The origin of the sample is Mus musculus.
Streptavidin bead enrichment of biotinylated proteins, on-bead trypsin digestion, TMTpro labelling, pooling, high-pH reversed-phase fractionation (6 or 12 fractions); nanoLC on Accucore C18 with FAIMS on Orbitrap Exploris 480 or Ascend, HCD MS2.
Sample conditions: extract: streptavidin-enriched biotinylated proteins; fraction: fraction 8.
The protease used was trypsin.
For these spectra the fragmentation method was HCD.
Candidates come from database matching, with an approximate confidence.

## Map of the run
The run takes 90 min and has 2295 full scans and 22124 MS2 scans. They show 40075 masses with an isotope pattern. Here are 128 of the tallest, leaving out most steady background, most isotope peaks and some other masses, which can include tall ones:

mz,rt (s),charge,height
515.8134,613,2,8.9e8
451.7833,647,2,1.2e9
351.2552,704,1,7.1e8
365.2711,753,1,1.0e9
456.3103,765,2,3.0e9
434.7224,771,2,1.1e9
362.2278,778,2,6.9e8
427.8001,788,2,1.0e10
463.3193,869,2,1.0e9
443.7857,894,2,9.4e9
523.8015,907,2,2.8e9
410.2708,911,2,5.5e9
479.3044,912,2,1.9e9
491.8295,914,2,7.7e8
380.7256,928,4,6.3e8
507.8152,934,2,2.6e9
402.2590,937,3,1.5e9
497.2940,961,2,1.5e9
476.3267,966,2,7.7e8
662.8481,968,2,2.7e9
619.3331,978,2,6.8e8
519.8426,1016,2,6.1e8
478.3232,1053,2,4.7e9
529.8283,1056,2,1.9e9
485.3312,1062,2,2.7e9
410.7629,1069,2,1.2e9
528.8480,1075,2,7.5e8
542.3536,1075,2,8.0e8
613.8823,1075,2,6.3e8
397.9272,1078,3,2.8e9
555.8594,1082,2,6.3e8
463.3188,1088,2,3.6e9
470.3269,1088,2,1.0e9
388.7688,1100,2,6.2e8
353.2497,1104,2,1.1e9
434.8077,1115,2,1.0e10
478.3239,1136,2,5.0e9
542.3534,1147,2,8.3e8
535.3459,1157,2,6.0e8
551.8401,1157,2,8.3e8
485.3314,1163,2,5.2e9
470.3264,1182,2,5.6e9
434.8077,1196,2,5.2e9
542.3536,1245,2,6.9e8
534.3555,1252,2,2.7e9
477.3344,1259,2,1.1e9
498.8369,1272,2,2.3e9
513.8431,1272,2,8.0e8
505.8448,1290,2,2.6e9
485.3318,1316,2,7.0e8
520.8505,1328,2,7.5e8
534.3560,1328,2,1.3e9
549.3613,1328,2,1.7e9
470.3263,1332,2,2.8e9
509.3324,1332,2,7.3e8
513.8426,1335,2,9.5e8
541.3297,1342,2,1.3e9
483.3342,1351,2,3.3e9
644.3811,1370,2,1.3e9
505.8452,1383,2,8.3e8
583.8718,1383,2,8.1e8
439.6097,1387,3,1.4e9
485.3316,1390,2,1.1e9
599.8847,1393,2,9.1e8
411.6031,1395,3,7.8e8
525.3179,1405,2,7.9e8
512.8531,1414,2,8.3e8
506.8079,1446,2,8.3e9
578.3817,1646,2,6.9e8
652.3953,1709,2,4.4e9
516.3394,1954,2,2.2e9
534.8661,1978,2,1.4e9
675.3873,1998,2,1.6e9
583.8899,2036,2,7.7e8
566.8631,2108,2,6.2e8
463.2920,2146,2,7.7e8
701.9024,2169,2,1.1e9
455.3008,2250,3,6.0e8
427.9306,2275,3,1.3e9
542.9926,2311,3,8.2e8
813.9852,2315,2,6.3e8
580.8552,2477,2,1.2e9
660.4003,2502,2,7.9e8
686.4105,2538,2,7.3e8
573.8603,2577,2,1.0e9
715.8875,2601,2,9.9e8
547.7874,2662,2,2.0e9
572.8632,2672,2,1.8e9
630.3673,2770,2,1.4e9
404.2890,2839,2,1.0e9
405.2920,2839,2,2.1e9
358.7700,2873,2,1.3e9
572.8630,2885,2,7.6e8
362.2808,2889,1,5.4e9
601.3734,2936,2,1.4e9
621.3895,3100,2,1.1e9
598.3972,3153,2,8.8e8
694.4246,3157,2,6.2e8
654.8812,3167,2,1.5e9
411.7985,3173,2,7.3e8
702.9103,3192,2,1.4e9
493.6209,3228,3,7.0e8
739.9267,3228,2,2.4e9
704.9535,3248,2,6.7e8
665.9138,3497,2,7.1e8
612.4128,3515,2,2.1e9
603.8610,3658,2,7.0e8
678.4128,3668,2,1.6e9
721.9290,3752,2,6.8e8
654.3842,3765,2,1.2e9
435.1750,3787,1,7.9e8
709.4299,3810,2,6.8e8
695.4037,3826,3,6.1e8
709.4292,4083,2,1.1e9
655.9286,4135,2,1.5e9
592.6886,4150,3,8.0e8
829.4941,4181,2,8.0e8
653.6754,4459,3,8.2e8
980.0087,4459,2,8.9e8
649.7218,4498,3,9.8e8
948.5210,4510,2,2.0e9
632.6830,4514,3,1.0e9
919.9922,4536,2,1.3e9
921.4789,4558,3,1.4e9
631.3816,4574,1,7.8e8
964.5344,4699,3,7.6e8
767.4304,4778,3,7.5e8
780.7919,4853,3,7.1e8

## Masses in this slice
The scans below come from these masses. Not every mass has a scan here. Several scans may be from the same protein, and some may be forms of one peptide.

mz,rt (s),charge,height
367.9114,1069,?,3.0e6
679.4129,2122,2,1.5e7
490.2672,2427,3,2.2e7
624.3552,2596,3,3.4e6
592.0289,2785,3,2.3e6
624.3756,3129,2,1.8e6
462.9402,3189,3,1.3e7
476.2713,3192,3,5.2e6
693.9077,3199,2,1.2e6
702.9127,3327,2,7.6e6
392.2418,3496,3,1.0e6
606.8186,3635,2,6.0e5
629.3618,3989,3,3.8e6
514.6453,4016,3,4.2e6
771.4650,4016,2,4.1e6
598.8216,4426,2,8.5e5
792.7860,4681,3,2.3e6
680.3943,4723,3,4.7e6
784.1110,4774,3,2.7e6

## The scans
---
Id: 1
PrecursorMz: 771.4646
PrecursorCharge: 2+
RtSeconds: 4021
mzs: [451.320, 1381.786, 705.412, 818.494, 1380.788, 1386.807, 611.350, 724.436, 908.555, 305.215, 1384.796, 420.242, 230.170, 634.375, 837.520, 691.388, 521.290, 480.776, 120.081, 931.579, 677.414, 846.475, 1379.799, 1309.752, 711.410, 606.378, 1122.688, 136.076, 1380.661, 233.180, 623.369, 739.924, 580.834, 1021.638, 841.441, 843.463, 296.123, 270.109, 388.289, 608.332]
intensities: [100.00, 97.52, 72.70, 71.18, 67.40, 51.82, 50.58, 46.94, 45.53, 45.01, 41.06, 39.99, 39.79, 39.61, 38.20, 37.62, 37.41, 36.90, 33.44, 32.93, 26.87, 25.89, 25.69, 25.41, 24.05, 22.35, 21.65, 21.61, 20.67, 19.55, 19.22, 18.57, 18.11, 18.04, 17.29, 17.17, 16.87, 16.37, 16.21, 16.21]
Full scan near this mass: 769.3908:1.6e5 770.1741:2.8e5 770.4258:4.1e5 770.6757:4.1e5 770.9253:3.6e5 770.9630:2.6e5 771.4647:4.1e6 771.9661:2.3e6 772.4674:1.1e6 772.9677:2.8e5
Interpretation: (tmtpro)-DTIALLC(cam)K(tmtpro)
Match probability: 99%
Source protein: Programmed cell death 6-interacting protein (Pdcd6ip, Q9WU78)
Fragment ions:
451.320  y1
705.412  b4
818.494  b5
611.350  y2
724.436  y3
908.555  y5
305.215  tag ion
420.242  b1
634.375  b3
837.520  y4
521.290  b2
931.579  b6
677.414  a4
606.378  a3
1122.688  y7
1021.638  y6

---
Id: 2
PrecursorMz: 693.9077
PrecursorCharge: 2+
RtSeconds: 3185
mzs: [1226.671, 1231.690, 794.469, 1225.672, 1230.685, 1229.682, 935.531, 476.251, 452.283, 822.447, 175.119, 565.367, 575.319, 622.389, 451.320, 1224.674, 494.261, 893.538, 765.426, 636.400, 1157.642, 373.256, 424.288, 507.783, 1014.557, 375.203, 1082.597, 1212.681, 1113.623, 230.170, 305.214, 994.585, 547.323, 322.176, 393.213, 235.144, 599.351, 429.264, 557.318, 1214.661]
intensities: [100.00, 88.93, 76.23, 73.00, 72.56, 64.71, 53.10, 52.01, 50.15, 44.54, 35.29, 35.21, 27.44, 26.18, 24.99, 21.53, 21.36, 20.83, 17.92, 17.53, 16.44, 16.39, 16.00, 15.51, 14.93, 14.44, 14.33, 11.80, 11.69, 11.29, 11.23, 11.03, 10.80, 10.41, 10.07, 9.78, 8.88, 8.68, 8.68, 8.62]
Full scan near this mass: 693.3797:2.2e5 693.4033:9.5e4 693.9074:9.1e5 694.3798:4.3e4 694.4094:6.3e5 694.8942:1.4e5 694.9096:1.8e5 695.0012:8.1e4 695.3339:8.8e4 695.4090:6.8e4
Interpretation: (tmtpro)-FIGPS(-h2o)PEVVR
Match probability: 85%
Competing matches: other (15%)
Source protein: Pyruvate carboxylase, mitochondrial (Pc, Q05920)
Fragment ions:
935.531  y9
452.283  b1
822.447  y8
175.119  y1
565.367  b2
622.389  b3
765.426  y7
373.256  y3
424.288  a1
1014.557  b7
1113.623  b8
305.214  tag ion
599.351  y5

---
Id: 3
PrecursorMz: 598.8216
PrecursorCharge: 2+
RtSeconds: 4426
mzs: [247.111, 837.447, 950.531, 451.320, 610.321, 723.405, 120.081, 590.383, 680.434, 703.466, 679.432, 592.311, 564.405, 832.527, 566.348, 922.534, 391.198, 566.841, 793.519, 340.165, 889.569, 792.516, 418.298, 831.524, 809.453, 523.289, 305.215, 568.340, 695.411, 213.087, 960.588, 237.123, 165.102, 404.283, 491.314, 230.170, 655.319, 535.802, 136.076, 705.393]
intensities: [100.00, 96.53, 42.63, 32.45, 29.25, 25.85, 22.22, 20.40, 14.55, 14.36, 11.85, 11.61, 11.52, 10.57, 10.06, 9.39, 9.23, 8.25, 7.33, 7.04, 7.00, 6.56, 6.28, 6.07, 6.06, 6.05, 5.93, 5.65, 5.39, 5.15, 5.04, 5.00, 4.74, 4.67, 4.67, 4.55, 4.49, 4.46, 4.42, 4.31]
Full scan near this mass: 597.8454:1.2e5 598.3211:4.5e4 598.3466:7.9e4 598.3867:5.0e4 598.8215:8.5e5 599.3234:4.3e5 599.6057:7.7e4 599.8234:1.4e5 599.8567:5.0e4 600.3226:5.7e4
Interpretation: (tmtpro)-SMSINLPM
Match probability: 98%
Source protein: Microtubule-associated protein 2 (Map2, P20357)
Fragment ions:
247.111  y2
837.447  b5
950.531  b6
610.321  b3
723.405  b4
592.311  b3-H2O
922.534  a6
809.453  a5
523.289  b2
305.215  tag ion
695.411  a4
705.393  b4-H2O

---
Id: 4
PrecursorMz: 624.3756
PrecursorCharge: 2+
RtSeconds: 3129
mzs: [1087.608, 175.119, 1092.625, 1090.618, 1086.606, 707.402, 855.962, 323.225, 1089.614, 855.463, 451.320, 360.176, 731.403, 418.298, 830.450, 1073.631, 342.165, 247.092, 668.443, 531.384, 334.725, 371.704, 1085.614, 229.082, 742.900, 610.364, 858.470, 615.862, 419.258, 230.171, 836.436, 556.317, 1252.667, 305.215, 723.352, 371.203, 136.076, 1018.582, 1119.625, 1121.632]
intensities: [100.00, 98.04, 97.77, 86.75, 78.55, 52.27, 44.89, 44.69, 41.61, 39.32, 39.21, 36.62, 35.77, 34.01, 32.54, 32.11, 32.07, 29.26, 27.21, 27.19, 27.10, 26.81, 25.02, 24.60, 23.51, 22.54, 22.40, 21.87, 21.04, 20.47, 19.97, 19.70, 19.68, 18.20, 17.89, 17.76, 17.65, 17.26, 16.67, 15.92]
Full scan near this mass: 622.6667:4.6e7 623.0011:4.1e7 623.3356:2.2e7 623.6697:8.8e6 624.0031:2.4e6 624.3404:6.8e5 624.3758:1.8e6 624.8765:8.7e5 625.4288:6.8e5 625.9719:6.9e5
Interpretation: (tmtpro)-ILHLYER
Match probability: 90%
Source protein: Pyruvate carboxylase, mitochondrial (Pc, Q05920)
Fragment ions:
175.119  y1
418.298  b1
830.450  y6
1073.631  b6
668.443  b3
531.384  b2
615.862  p-NH3 2+
305.215  tag ion
136.076  immonium Y

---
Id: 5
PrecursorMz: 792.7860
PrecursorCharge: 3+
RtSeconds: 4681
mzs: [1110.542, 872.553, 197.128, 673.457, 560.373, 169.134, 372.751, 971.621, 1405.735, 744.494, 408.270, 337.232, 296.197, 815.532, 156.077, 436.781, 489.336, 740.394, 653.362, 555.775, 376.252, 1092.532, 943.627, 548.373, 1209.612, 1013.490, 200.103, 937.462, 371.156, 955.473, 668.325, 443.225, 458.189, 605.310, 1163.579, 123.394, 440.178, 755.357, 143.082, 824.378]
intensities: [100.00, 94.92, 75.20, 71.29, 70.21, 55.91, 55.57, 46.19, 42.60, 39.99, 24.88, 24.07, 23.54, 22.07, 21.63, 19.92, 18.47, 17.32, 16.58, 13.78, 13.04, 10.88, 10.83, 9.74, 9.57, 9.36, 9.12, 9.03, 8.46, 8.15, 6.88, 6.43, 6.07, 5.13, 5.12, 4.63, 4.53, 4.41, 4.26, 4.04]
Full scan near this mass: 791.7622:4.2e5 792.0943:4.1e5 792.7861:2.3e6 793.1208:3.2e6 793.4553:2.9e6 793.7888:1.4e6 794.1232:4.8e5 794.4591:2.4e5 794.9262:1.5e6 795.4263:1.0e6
Interpretation: (tmtpro)-AIAIAAGVPVVPGTDSPISSLH
Match probability: 99%
Source protein: Pyruvate carboxylase, mitochondrial (Pc, Q05920)
Fragment ions:
1110.542  y11
872.553  b7
197.128  internal VP
673.457  b4
560.373  b3
169.134  internal VP-CO
971.621  b8
1405.735  y14
744.494  b5
296.197  internal VPV
815.532  b6
156.077  y1
489.336  b2
740.394  y7
653.362  y6
555.775  y11 2+
376.252  b1
1092.532  y11-H2O
943.627  a8
1209.612  y12
1013.490  y10
200.103  internal AAG
371.156  internal PGTD
443.225  y4
458.189  internal PGTDS
605.310  y12 2+
143.082  internal AA

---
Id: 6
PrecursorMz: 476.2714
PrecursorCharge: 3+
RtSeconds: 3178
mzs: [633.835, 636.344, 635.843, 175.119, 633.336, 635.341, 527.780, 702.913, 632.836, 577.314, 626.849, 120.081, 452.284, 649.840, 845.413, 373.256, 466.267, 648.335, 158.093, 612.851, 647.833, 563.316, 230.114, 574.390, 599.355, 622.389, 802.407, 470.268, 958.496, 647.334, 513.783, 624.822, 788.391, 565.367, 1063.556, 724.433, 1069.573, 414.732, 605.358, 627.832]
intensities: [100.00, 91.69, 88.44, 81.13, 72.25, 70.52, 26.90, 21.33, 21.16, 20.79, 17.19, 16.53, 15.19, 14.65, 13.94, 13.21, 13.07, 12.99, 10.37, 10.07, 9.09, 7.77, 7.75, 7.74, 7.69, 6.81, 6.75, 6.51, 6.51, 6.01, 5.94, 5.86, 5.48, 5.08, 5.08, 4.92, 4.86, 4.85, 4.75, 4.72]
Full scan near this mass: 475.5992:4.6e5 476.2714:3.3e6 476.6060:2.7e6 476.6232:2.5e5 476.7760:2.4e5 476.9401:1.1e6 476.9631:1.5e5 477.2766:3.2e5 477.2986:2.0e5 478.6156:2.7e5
Relative to scan 2, this peptide measures about 39.99 Da heavier. Shared peaks include scan 2's b1, b2, b3, y1 and y3.
Interpretation: (tmtpro)-FIGPSPEVVR + a sodium ion in place of a proton (+21.982 Da) (site open)
Match probability: 90%
Source protein: Pyruvate carboxylase, mitochondrial (Pc, Q05920)
Fragment ions:
175.119  y1
120.081  immonium F
452.284  b1
845.413  y8-NH3
373.256  y3
158.093  y1-NH3
622.389  b3
470.268  p-H2O 3+
958.496  y9-NH3
788.391  y7-NH3
565.367  b2

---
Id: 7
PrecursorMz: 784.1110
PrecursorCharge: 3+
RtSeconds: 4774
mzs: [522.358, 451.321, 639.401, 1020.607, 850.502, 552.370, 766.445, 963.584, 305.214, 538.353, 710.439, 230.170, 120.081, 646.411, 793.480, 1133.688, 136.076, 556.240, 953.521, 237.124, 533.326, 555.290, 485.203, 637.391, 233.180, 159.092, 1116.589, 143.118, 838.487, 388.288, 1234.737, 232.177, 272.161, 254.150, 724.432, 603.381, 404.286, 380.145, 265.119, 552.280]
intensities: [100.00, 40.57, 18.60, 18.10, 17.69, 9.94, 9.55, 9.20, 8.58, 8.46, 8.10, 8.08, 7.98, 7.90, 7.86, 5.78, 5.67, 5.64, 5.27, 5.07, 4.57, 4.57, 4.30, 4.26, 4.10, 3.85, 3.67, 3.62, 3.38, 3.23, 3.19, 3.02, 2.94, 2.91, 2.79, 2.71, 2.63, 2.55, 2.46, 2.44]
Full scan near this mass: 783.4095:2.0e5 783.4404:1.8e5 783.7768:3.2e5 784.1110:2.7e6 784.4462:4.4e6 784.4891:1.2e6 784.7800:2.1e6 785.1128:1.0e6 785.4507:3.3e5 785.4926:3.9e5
Interpretation: (tmtpro)-VELFGLGITYDQASTK(tmtpro)
Match probability: 99%
Source protein: Microtubule-associated protein 2 (Map2, P20357)
Fragment ions:
451.321  y1
639.401  y3
1020.607  b7
850.502  b5
552.370  y2
963.584  b6
305.214  tag ion
710.439  y4
120.081  immonium F
646.411  b3
793.480  b4
1133.688  b8
136.076  immonium Y
953.521  y6
237.124  internal TY-CO
533.326  b2
1116.589  y7
1234.737  b9
272.161  internal GIT
254.150  internal GIT-H2O
404.286  b1
380.145  internal TYD
265.119  internal TY

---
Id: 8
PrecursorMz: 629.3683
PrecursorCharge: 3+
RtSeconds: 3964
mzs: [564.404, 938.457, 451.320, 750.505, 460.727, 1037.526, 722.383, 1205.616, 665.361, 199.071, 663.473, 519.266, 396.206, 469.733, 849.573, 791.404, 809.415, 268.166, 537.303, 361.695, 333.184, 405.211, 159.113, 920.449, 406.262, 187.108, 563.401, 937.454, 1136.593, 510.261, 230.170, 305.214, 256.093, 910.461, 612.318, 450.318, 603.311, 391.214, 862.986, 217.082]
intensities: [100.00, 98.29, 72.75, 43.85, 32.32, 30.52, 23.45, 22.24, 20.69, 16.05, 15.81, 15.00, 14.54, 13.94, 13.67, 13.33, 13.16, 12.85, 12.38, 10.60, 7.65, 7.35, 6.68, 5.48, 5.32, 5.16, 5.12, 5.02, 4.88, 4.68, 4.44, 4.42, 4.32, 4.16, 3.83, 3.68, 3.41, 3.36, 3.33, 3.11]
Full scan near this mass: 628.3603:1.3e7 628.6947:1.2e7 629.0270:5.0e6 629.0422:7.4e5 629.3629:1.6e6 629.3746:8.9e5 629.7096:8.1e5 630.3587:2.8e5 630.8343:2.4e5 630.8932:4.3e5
Interpretation: (tmtpro)-TMQGSEVVSVLK(tmtpro)
Match probability: 99%
Source protein: Programmed cell death 6-interacting protein (Pdcd6ip, Q9WU78)
Fragment ions:
564.404  y2
938.457  b6
451.320  y1
750.505  y4
1037.526  b7
722.383  b4
1205.616  b9-H2O
665.361  b3
199.071  internal SE-H2O
663.473  y3
849.573  y5
791.404  b5-H2O
809.415  b5
537.303  b2
159.113  internal VS-CO
920.449  b6-H2O
406.262  b1
187.108  internal VS
1136.593  b8
305.214  tag ion
910.461  a6
217.082  internal SE

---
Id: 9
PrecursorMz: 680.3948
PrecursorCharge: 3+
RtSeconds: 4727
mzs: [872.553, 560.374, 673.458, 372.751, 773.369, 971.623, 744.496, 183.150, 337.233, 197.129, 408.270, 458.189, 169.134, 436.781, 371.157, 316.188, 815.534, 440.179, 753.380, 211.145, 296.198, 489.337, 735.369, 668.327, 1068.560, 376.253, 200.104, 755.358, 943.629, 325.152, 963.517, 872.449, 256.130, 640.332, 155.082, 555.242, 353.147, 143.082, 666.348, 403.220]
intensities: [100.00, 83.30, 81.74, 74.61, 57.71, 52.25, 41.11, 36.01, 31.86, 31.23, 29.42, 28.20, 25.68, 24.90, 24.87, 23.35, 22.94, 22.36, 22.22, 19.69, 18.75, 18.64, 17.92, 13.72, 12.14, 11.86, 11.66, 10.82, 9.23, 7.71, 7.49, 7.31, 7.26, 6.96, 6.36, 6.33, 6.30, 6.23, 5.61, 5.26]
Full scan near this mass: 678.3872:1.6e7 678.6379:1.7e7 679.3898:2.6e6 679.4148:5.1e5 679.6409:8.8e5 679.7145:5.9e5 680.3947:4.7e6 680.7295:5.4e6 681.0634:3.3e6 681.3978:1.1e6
Relative to scan 5, this peptide measures about 337.17 Da lighter. The peaks in common include that scan's b1, b2, b3, b4, b5, b6, b7 and b8. Moved by the same mass: scan 5's y6 to 316.188 (y3 here), y7 to 403.220 (y4 here), y11 to 773.369 (y8 here), y14 to 1068.560 (y11 here).
Interpretation: (tmtpro)-AIAIAAGVPVVPGTDSPIS
Match probability: 99%
Source protein: Pyruvate carboxylase, mitochondrial (Pc, Q05920)
Fragment ions:
872.553  b7
560.374  b3
673.458  b4
773.369  y8
971.623  b8
744.496  b5
183.150  internal PI-CO
197.129  internal VP
458.189  internal PGTDS
169.134  internal VP-CO
371.157  internal PGTD
316.188  y3
815.534  b6
211.145  internal PI
296.198  internal VPV
489.337  b2
1068.560  y11
376.253  b1
200.104  internal AAG
755.358  y8-H2O
943.629  a8
256.130  internal PGT
155.082  internal PG
555.242  internal PGTDSP
143.082  internal AA
403.220  y4

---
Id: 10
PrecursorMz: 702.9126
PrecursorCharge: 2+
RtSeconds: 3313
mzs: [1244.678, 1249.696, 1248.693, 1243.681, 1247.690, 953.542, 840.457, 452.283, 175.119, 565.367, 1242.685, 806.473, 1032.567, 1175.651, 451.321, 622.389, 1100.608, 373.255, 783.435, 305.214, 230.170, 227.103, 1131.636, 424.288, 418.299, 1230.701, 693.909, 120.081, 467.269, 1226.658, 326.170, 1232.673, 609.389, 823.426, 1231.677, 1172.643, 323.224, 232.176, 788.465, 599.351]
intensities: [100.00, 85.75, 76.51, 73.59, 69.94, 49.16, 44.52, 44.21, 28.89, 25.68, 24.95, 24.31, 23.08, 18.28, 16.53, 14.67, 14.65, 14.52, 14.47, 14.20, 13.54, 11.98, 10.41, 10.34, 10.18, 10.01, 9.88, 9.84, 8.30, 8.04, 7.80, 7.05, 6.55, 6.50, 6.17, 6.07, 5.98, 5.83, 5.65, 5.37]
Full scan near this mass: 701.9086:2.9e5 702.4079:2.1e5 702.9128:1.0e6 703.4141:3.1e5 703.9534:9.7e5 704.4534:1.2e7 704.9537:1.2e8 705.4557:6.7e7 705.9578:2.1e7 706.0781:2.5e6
Compared with scan 2, the neutral mass is about 18.01 Da heavier. Shared peaks include scan 2's b1, b2, b3, y1, y3 and y5. Shifted by that mass: scan 2's b7 to 1032.567, b8 to 1131.636, y7 to 783.435, y8 to 840.457, y9 to 953.542.
Interpretation: (tmtpro)-FIGPSPEVVR
Match probability: 99%
Source protein: Pyruvate carboxylase, mitochondrial (Pc, Q05920)
Fragment ions:
953.542  y9
840.457  y8
452.283  b1
175.119  y1
565.367  b2
806.473  b5
1032.567  b7
622.389  b3
373.255  y3
783.435  y7
305.214  tag ion
1131.636  b8
424.288  a1
1230.701  b9
693.909  p-H2O 2+
120.081  immonium F
326.170  internal PEV
823.426  y8-NH3
788.465  b5-H2O
599.351  y5

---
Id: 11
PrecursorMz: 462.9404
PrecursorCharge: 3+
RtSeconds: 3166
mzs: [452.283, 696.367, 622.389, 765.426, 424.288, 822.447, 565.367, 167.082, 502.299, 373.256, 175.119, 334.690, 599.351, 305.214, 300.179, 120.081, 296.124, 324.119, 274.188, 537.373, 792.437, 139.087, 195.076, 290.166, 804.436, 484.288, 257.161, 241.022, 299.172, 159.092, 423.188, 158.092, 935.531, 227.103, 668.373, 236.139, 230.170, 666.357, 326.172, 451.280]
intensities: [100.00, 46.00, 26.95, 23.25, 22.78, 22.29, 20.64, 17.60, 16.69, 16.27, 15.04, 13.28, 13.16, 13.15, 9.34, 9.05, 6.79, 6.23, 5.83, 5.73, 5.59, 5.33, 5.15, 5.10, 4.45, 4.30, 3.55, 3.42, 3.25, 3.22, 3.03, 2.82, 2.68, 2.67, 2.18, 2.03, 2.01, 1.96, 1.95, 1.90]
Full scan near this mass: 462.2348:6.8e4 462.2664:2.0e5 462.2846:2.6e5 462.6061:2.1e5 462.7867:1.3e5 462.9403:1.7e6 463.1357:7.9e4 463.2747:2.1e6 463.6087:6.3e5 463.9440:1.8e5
The same neutral mass as scan 2, in a different charge state and at about the same time. Shared peaks include scan 2's b2, b3, y1, y3, y5, y7, y8 and y9.
Interpretation: (tmtpro)-FIGPS(-h2o)PEVVR
Match probability: 90%
Source protein: Pyruvate carboxylase, mitochondrial (Pc, Q05920)
Fragment ions:
452.283  b1
622.389  b3
765.426  y7
424.288  a1
822.447  y8
565.367  b2
167.082  internal PS(-h2o)
502.299  y4
373.256  y3
175.119  y1
334.690  y6 2+
599.351  y5
305.214  tag ion
300.179  y5 2+
120.081  immonium F
296.124  internal S(-h2o)PE
274.188  y2
537.373  a2
139.087  internal PS(-h2o)-CO
804.436  y8-H2O
484.288  y4-H2O
257.161  y2-NH3
158.092  y1-NH3
935.531  y9
227.103  internal PE
668.373  y6
326.172  internal PEV

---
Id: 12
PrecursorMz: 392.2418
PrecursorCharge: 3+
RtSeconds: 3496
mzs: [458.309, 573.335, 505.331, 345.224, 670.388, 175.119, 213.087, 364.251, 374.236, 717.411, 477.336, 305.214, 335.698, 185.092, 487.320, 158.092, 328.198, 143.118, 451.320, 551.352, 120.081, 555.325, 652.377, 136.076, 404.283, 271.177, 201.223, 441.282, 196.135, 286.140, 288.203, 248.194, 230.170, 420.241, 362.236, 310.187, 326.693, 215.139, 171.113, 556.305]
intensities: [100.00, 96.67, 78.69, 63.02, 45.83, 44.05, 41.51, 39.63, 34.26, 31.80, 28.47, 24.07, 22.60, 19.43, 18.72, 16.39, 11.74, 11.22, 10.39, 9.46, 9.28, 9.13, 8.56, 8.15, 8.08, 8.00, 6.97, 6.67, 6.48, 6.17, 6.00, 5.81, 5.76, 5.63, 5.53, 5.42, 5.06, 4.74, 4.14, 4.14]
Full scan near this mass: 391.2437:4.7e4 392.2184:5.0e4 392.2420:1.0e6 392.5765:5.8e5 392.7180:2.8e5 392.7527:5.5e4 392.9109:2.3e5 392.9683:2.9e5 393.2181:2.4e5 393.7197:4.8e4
Interpretation: (tmtpro)-SLPDLGLR
Match probability: 99%
Source protein: Pyruvate carboxylase, mitochondrial (Pc, Q05920)
Fragment ions:
458.309  y4
573.335  y5
505.331  b2
345.224  y3
670.388  y6
175.119  y1
213.087  internal PD
364.251  a1
717.411  b4
477.336  a2
305.214  tag ion
335.698  y6 2+
185.092  internal PD-CO
487.320  b2-H2O
158.092  y1-NH3
328.198  y3-NH3
143.118  internal LG-CO
555.325  y5-H2O
652.377  y6-H2O
271.177  y2-NH3
441.282  y4-NH3
286.140  internal DLG
288.203  y2
326.693  y6-H2O 2+
171.113  internal LG
556.305  y5-NH3

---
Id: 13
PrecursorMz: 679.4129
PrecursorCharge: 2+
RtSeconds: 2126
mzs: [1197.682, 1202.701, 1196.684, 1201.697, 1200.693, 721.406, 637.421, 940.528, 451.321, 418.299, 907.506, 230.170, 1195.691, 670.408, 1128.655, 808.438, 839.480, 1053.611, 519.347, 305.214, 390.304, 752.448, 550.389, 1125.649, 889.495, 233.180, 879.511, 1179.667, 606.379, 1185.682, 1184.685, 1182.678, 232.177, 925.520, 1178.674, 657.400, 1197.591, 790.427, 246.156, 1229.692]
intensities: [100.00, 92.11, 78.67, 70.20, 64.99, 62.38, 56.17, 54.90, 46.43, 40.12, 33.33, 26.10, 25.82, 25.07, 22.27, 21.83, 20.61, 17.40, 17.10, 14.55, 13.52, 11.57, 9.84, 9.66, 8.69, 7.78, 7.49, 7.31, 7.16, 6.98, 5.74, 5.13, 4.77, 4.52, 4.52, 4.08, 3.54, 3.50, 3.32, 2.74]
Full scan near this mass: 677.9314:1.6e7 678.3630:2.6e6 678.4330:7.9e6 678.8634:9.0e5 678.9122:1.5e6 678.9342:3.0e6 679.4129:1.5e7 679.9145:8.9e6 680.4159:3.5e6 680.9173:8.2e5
Interpretation: (tmtpro)-LTSDSVK(tmtpro)
Match probability: 99%
Source protein: Pyruvate carboxylase, mitochondrial (Pc, Q05920)
Fragment ions:
721.406  b4
637.421  y3
940.528  y6
451.321  y1
418.299  b1
907.506  b6
670.408  p-H2O 2+
808.438  b5
839.480  y5
519.347  b2
305.214  tag ion
390.304  a1
752.448  y4
550.389  y2
889.495  b6-H2O
879.511  a6
606.379  b3
790.427  b5-H2O

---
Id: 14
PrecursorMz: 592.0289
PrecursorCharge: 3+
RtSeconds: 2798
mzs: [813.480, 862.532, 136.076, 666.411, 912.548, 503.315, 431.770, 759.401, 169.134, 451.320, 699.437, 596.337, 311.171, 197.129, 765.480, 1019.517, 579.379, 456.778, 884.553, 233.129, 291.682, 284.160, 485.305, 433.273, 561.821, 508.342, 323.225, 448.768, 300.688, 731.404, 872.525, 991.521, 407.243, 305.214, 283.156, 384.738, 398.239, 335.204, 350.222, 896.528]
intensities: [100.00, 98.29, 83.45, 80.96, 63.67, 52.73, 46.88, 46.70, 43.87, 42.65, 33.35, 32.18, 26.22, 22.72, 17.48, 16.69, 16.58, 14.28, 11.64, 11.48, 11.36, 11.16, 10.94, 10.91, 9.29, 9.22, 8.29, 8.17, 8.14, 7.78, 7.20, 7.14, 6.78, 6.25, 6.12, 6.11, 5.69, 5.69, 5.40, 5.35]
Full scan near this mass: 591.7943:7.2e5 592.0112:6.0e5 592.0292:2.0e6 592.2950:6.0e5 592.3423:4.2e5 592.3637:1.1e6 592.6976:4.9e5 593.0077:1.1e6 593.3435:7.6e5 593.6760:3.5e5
Interpretation: (tmtpro)-PTPVNVPVSQK(tmtpro)
Match probability: 99%
Source protein: Programmed cell death 6-interacting protein (Pdcd6ip, Q9WU78)
Fragment ions:
813.480  b5
862.532  y5
666.411  y3
912.548  b6
503.315  b2
431.770  y5 2+
169.134  internal PV-CO
451.320  y1
699.437  b4
311.171  internal PVN
197.129  internal PV
765.480  y4
579.379  y2
884.553  a6
284.160  internal PVS
485.305  b2-H2O
305.214  tag ion

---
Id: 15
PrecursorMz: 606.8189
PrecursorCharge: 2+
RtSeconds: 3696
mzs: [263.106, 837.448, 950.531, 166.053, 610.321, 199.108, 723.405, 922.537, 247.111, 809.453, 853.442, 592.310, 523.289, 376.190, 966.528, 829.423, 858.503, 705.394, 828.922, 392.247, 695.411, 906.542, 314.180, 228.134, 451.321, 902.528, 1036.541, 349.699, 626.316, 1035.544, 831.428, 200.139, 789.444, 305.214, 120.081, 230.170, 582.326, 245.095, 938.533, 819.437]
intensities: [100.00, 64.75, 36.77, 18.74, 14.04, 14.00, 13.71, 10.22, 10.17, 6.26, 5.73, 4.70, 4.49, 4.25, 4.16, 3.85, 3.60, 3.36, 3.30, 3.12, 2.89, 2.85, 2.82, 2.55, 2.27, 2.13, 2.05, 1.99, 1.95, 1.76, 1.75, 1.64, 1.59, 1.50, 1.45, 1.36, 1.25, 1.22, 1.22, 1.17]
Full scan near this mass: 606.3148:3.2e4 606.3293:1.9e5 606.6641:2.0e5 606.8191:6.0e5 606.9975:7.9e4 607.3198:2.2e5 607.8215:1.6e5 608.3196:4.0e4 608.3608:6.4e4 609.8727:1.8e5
Compared with scan 3, the neutral mass is about 15.99 Da heavier. The peaks in common include scan 3's b2, b3, b4, b5 and b6. Shifted by that mass: that scan's y2 to 263.106.
Interpretation: (tmtpro)-SMSINLPM(ox)
Match probability: 99%
Source protein: Microtubule-associated protein 2 (Map2, P20357)
Fragment ions:
263.106  y2
837.448  b5
950.531  b6
166.053  y1
610.321  b3
199.108  y2-CH4SO
723.405  b4
922.537  a6
809.453  a5
592.310  b3-H2O
523.289  b2
376.190  y3
705.394  b4-H2O
392.247  b1
695.411  a4
228.134  internal IN
200.139  internal IN-CO
305.214  tag ion
582.326  a3
245.095  y2-H2O
819.437  b5-H2O

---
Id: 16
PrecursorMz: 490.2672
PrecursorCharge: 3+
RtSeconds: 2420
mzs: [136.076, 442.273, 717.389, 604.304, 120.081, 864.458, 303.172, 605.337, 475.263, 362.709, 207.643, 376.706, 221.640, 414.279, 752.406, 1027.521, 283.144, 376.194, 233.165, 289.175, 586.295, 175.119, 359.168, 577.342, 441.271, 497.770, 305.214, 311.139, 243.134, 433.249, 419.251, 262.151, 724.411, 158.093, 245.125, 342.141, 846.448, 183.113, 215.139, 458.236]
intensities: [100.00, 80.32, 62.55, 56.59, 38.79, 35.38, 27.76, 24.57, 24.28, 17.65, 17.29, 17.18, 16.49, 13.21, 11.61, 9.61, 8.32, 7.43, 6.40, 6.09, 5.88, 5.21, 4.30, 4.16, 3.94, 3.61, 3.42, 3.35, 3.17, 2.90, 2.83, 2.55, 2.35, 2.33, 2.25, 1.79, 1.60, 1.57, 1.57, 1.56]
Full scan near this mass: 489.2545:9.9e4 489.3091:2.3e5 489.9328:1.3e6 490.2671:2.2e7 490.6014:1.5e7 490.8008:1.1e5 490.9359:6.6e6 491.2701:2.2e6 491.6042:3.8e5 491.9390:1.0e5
Interpretation: (tmtpro)-HYFIEVNSR
Match probability: 99%
Source protein: Pyruvate carboxylase, mitochondrial (Pc, Q05920)
Fragment ions:
136.076  immonium Y
442.273  b1
717.389  y6
604.304  y5
120.081  immonium F
864.458  y7
303.172  b2 2+
605.337  b2
475.263  y4
376.706  b3 2+
221.640  b1 2+
414.279  a1
752.406  b3
1027.521  y8
283.144  internal YF-CO
376.194  y3
586.295  y5-H2O
175.119  y1
359.168  y3-NH3
577.342  a2
497.770  b5 2+
305.214  tag ion
311.139  internal YF
243.134  internal IE
433.249  b4 2+
262.151  y2
724.411  a3
158.093  y1-NH3
245.125  y2-NH3
846.448  y7-H2O
215.139  internal IE-CO
458.236  y4-NH3

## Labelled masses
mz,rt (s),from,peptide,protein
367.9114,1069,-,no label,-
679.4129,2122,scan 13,(tmtpro)-LTSDSVK(tmtpro),Pc
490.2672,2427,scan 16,(tmtpro)-HYFIEVNSR,Pc
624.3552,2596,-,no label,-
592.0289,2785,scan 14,(tmtpro)-PTPVNVPVSQK(tmtpro),Pdcd6ip
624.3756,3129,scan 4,(tmtpro)-ILHLYER,Pc
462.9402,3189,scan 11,(tmtpro)-FIGPS(-h2o)PEVVR,Pc
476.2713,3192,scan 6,(tmtpro)-FIGPSPEVVR + a sodium ion in place of a proton (+21.982 Da) (site open),Pc
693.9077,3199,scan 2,(tmtpro)-FIGPS(-h2o)PEVVR,Pc
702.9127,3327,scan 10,(tmtpro)-FIGPSPEVVR,Pc
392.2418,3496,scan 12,(tmtpro)-SLPDLGLR,Pc
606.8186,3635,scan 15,(tmtpro)-SMSINLPM(ox),Map2
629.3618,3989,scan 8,(tmtpro)-TMQGSEVVSVLK(tmtpro),Pdcd6ip
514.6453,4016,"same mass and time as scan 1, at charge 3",(tmtpro)-DTIALLC(cam)K(tmtpro),Pdcd6ip
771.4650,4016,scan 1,(tmtpro)-DTIALLC(cam)K(tmtpro),Pdcd6ip
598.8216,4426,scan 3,(tmtpro)-SMSINLPM,Map2
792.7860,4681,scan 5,(tmtpro)-AIAIAAGVPVVPGTDSPISSLH,Pc
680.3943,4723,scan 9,(tmtpro)-AIAIAAGVPVVPGTDSPIS,Pc
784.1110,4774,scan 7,(tmtpro)-VELFGLGITYDQASTK(tmtpro),Map2

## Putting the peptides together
- Scans 1, 8 and 14: 3 peptides of Programmed cell death 6-interacting protein (Pdcd6ip, Q9WU78). These scans cover residues 340-350, 518-525 and 542-553 of its 869 residues.
- Scans 2, 4, 5, 6, 9, 10, 11, 12, 13 and 16: 7 peptides of Pyruvate carboxylase, mitochondrial (Pc, Q05920). These scans cover residues 138-147, 157-178, 257-263, 291-297, 320-328 and 356-363 of its 1178 residues.
- Scans 3, 7 and 15: 2 peptides of Microtubule-associated protein 2 (Map2, P20357). These scans cover residues 700-707 and 989-1004 of its 1828 residues.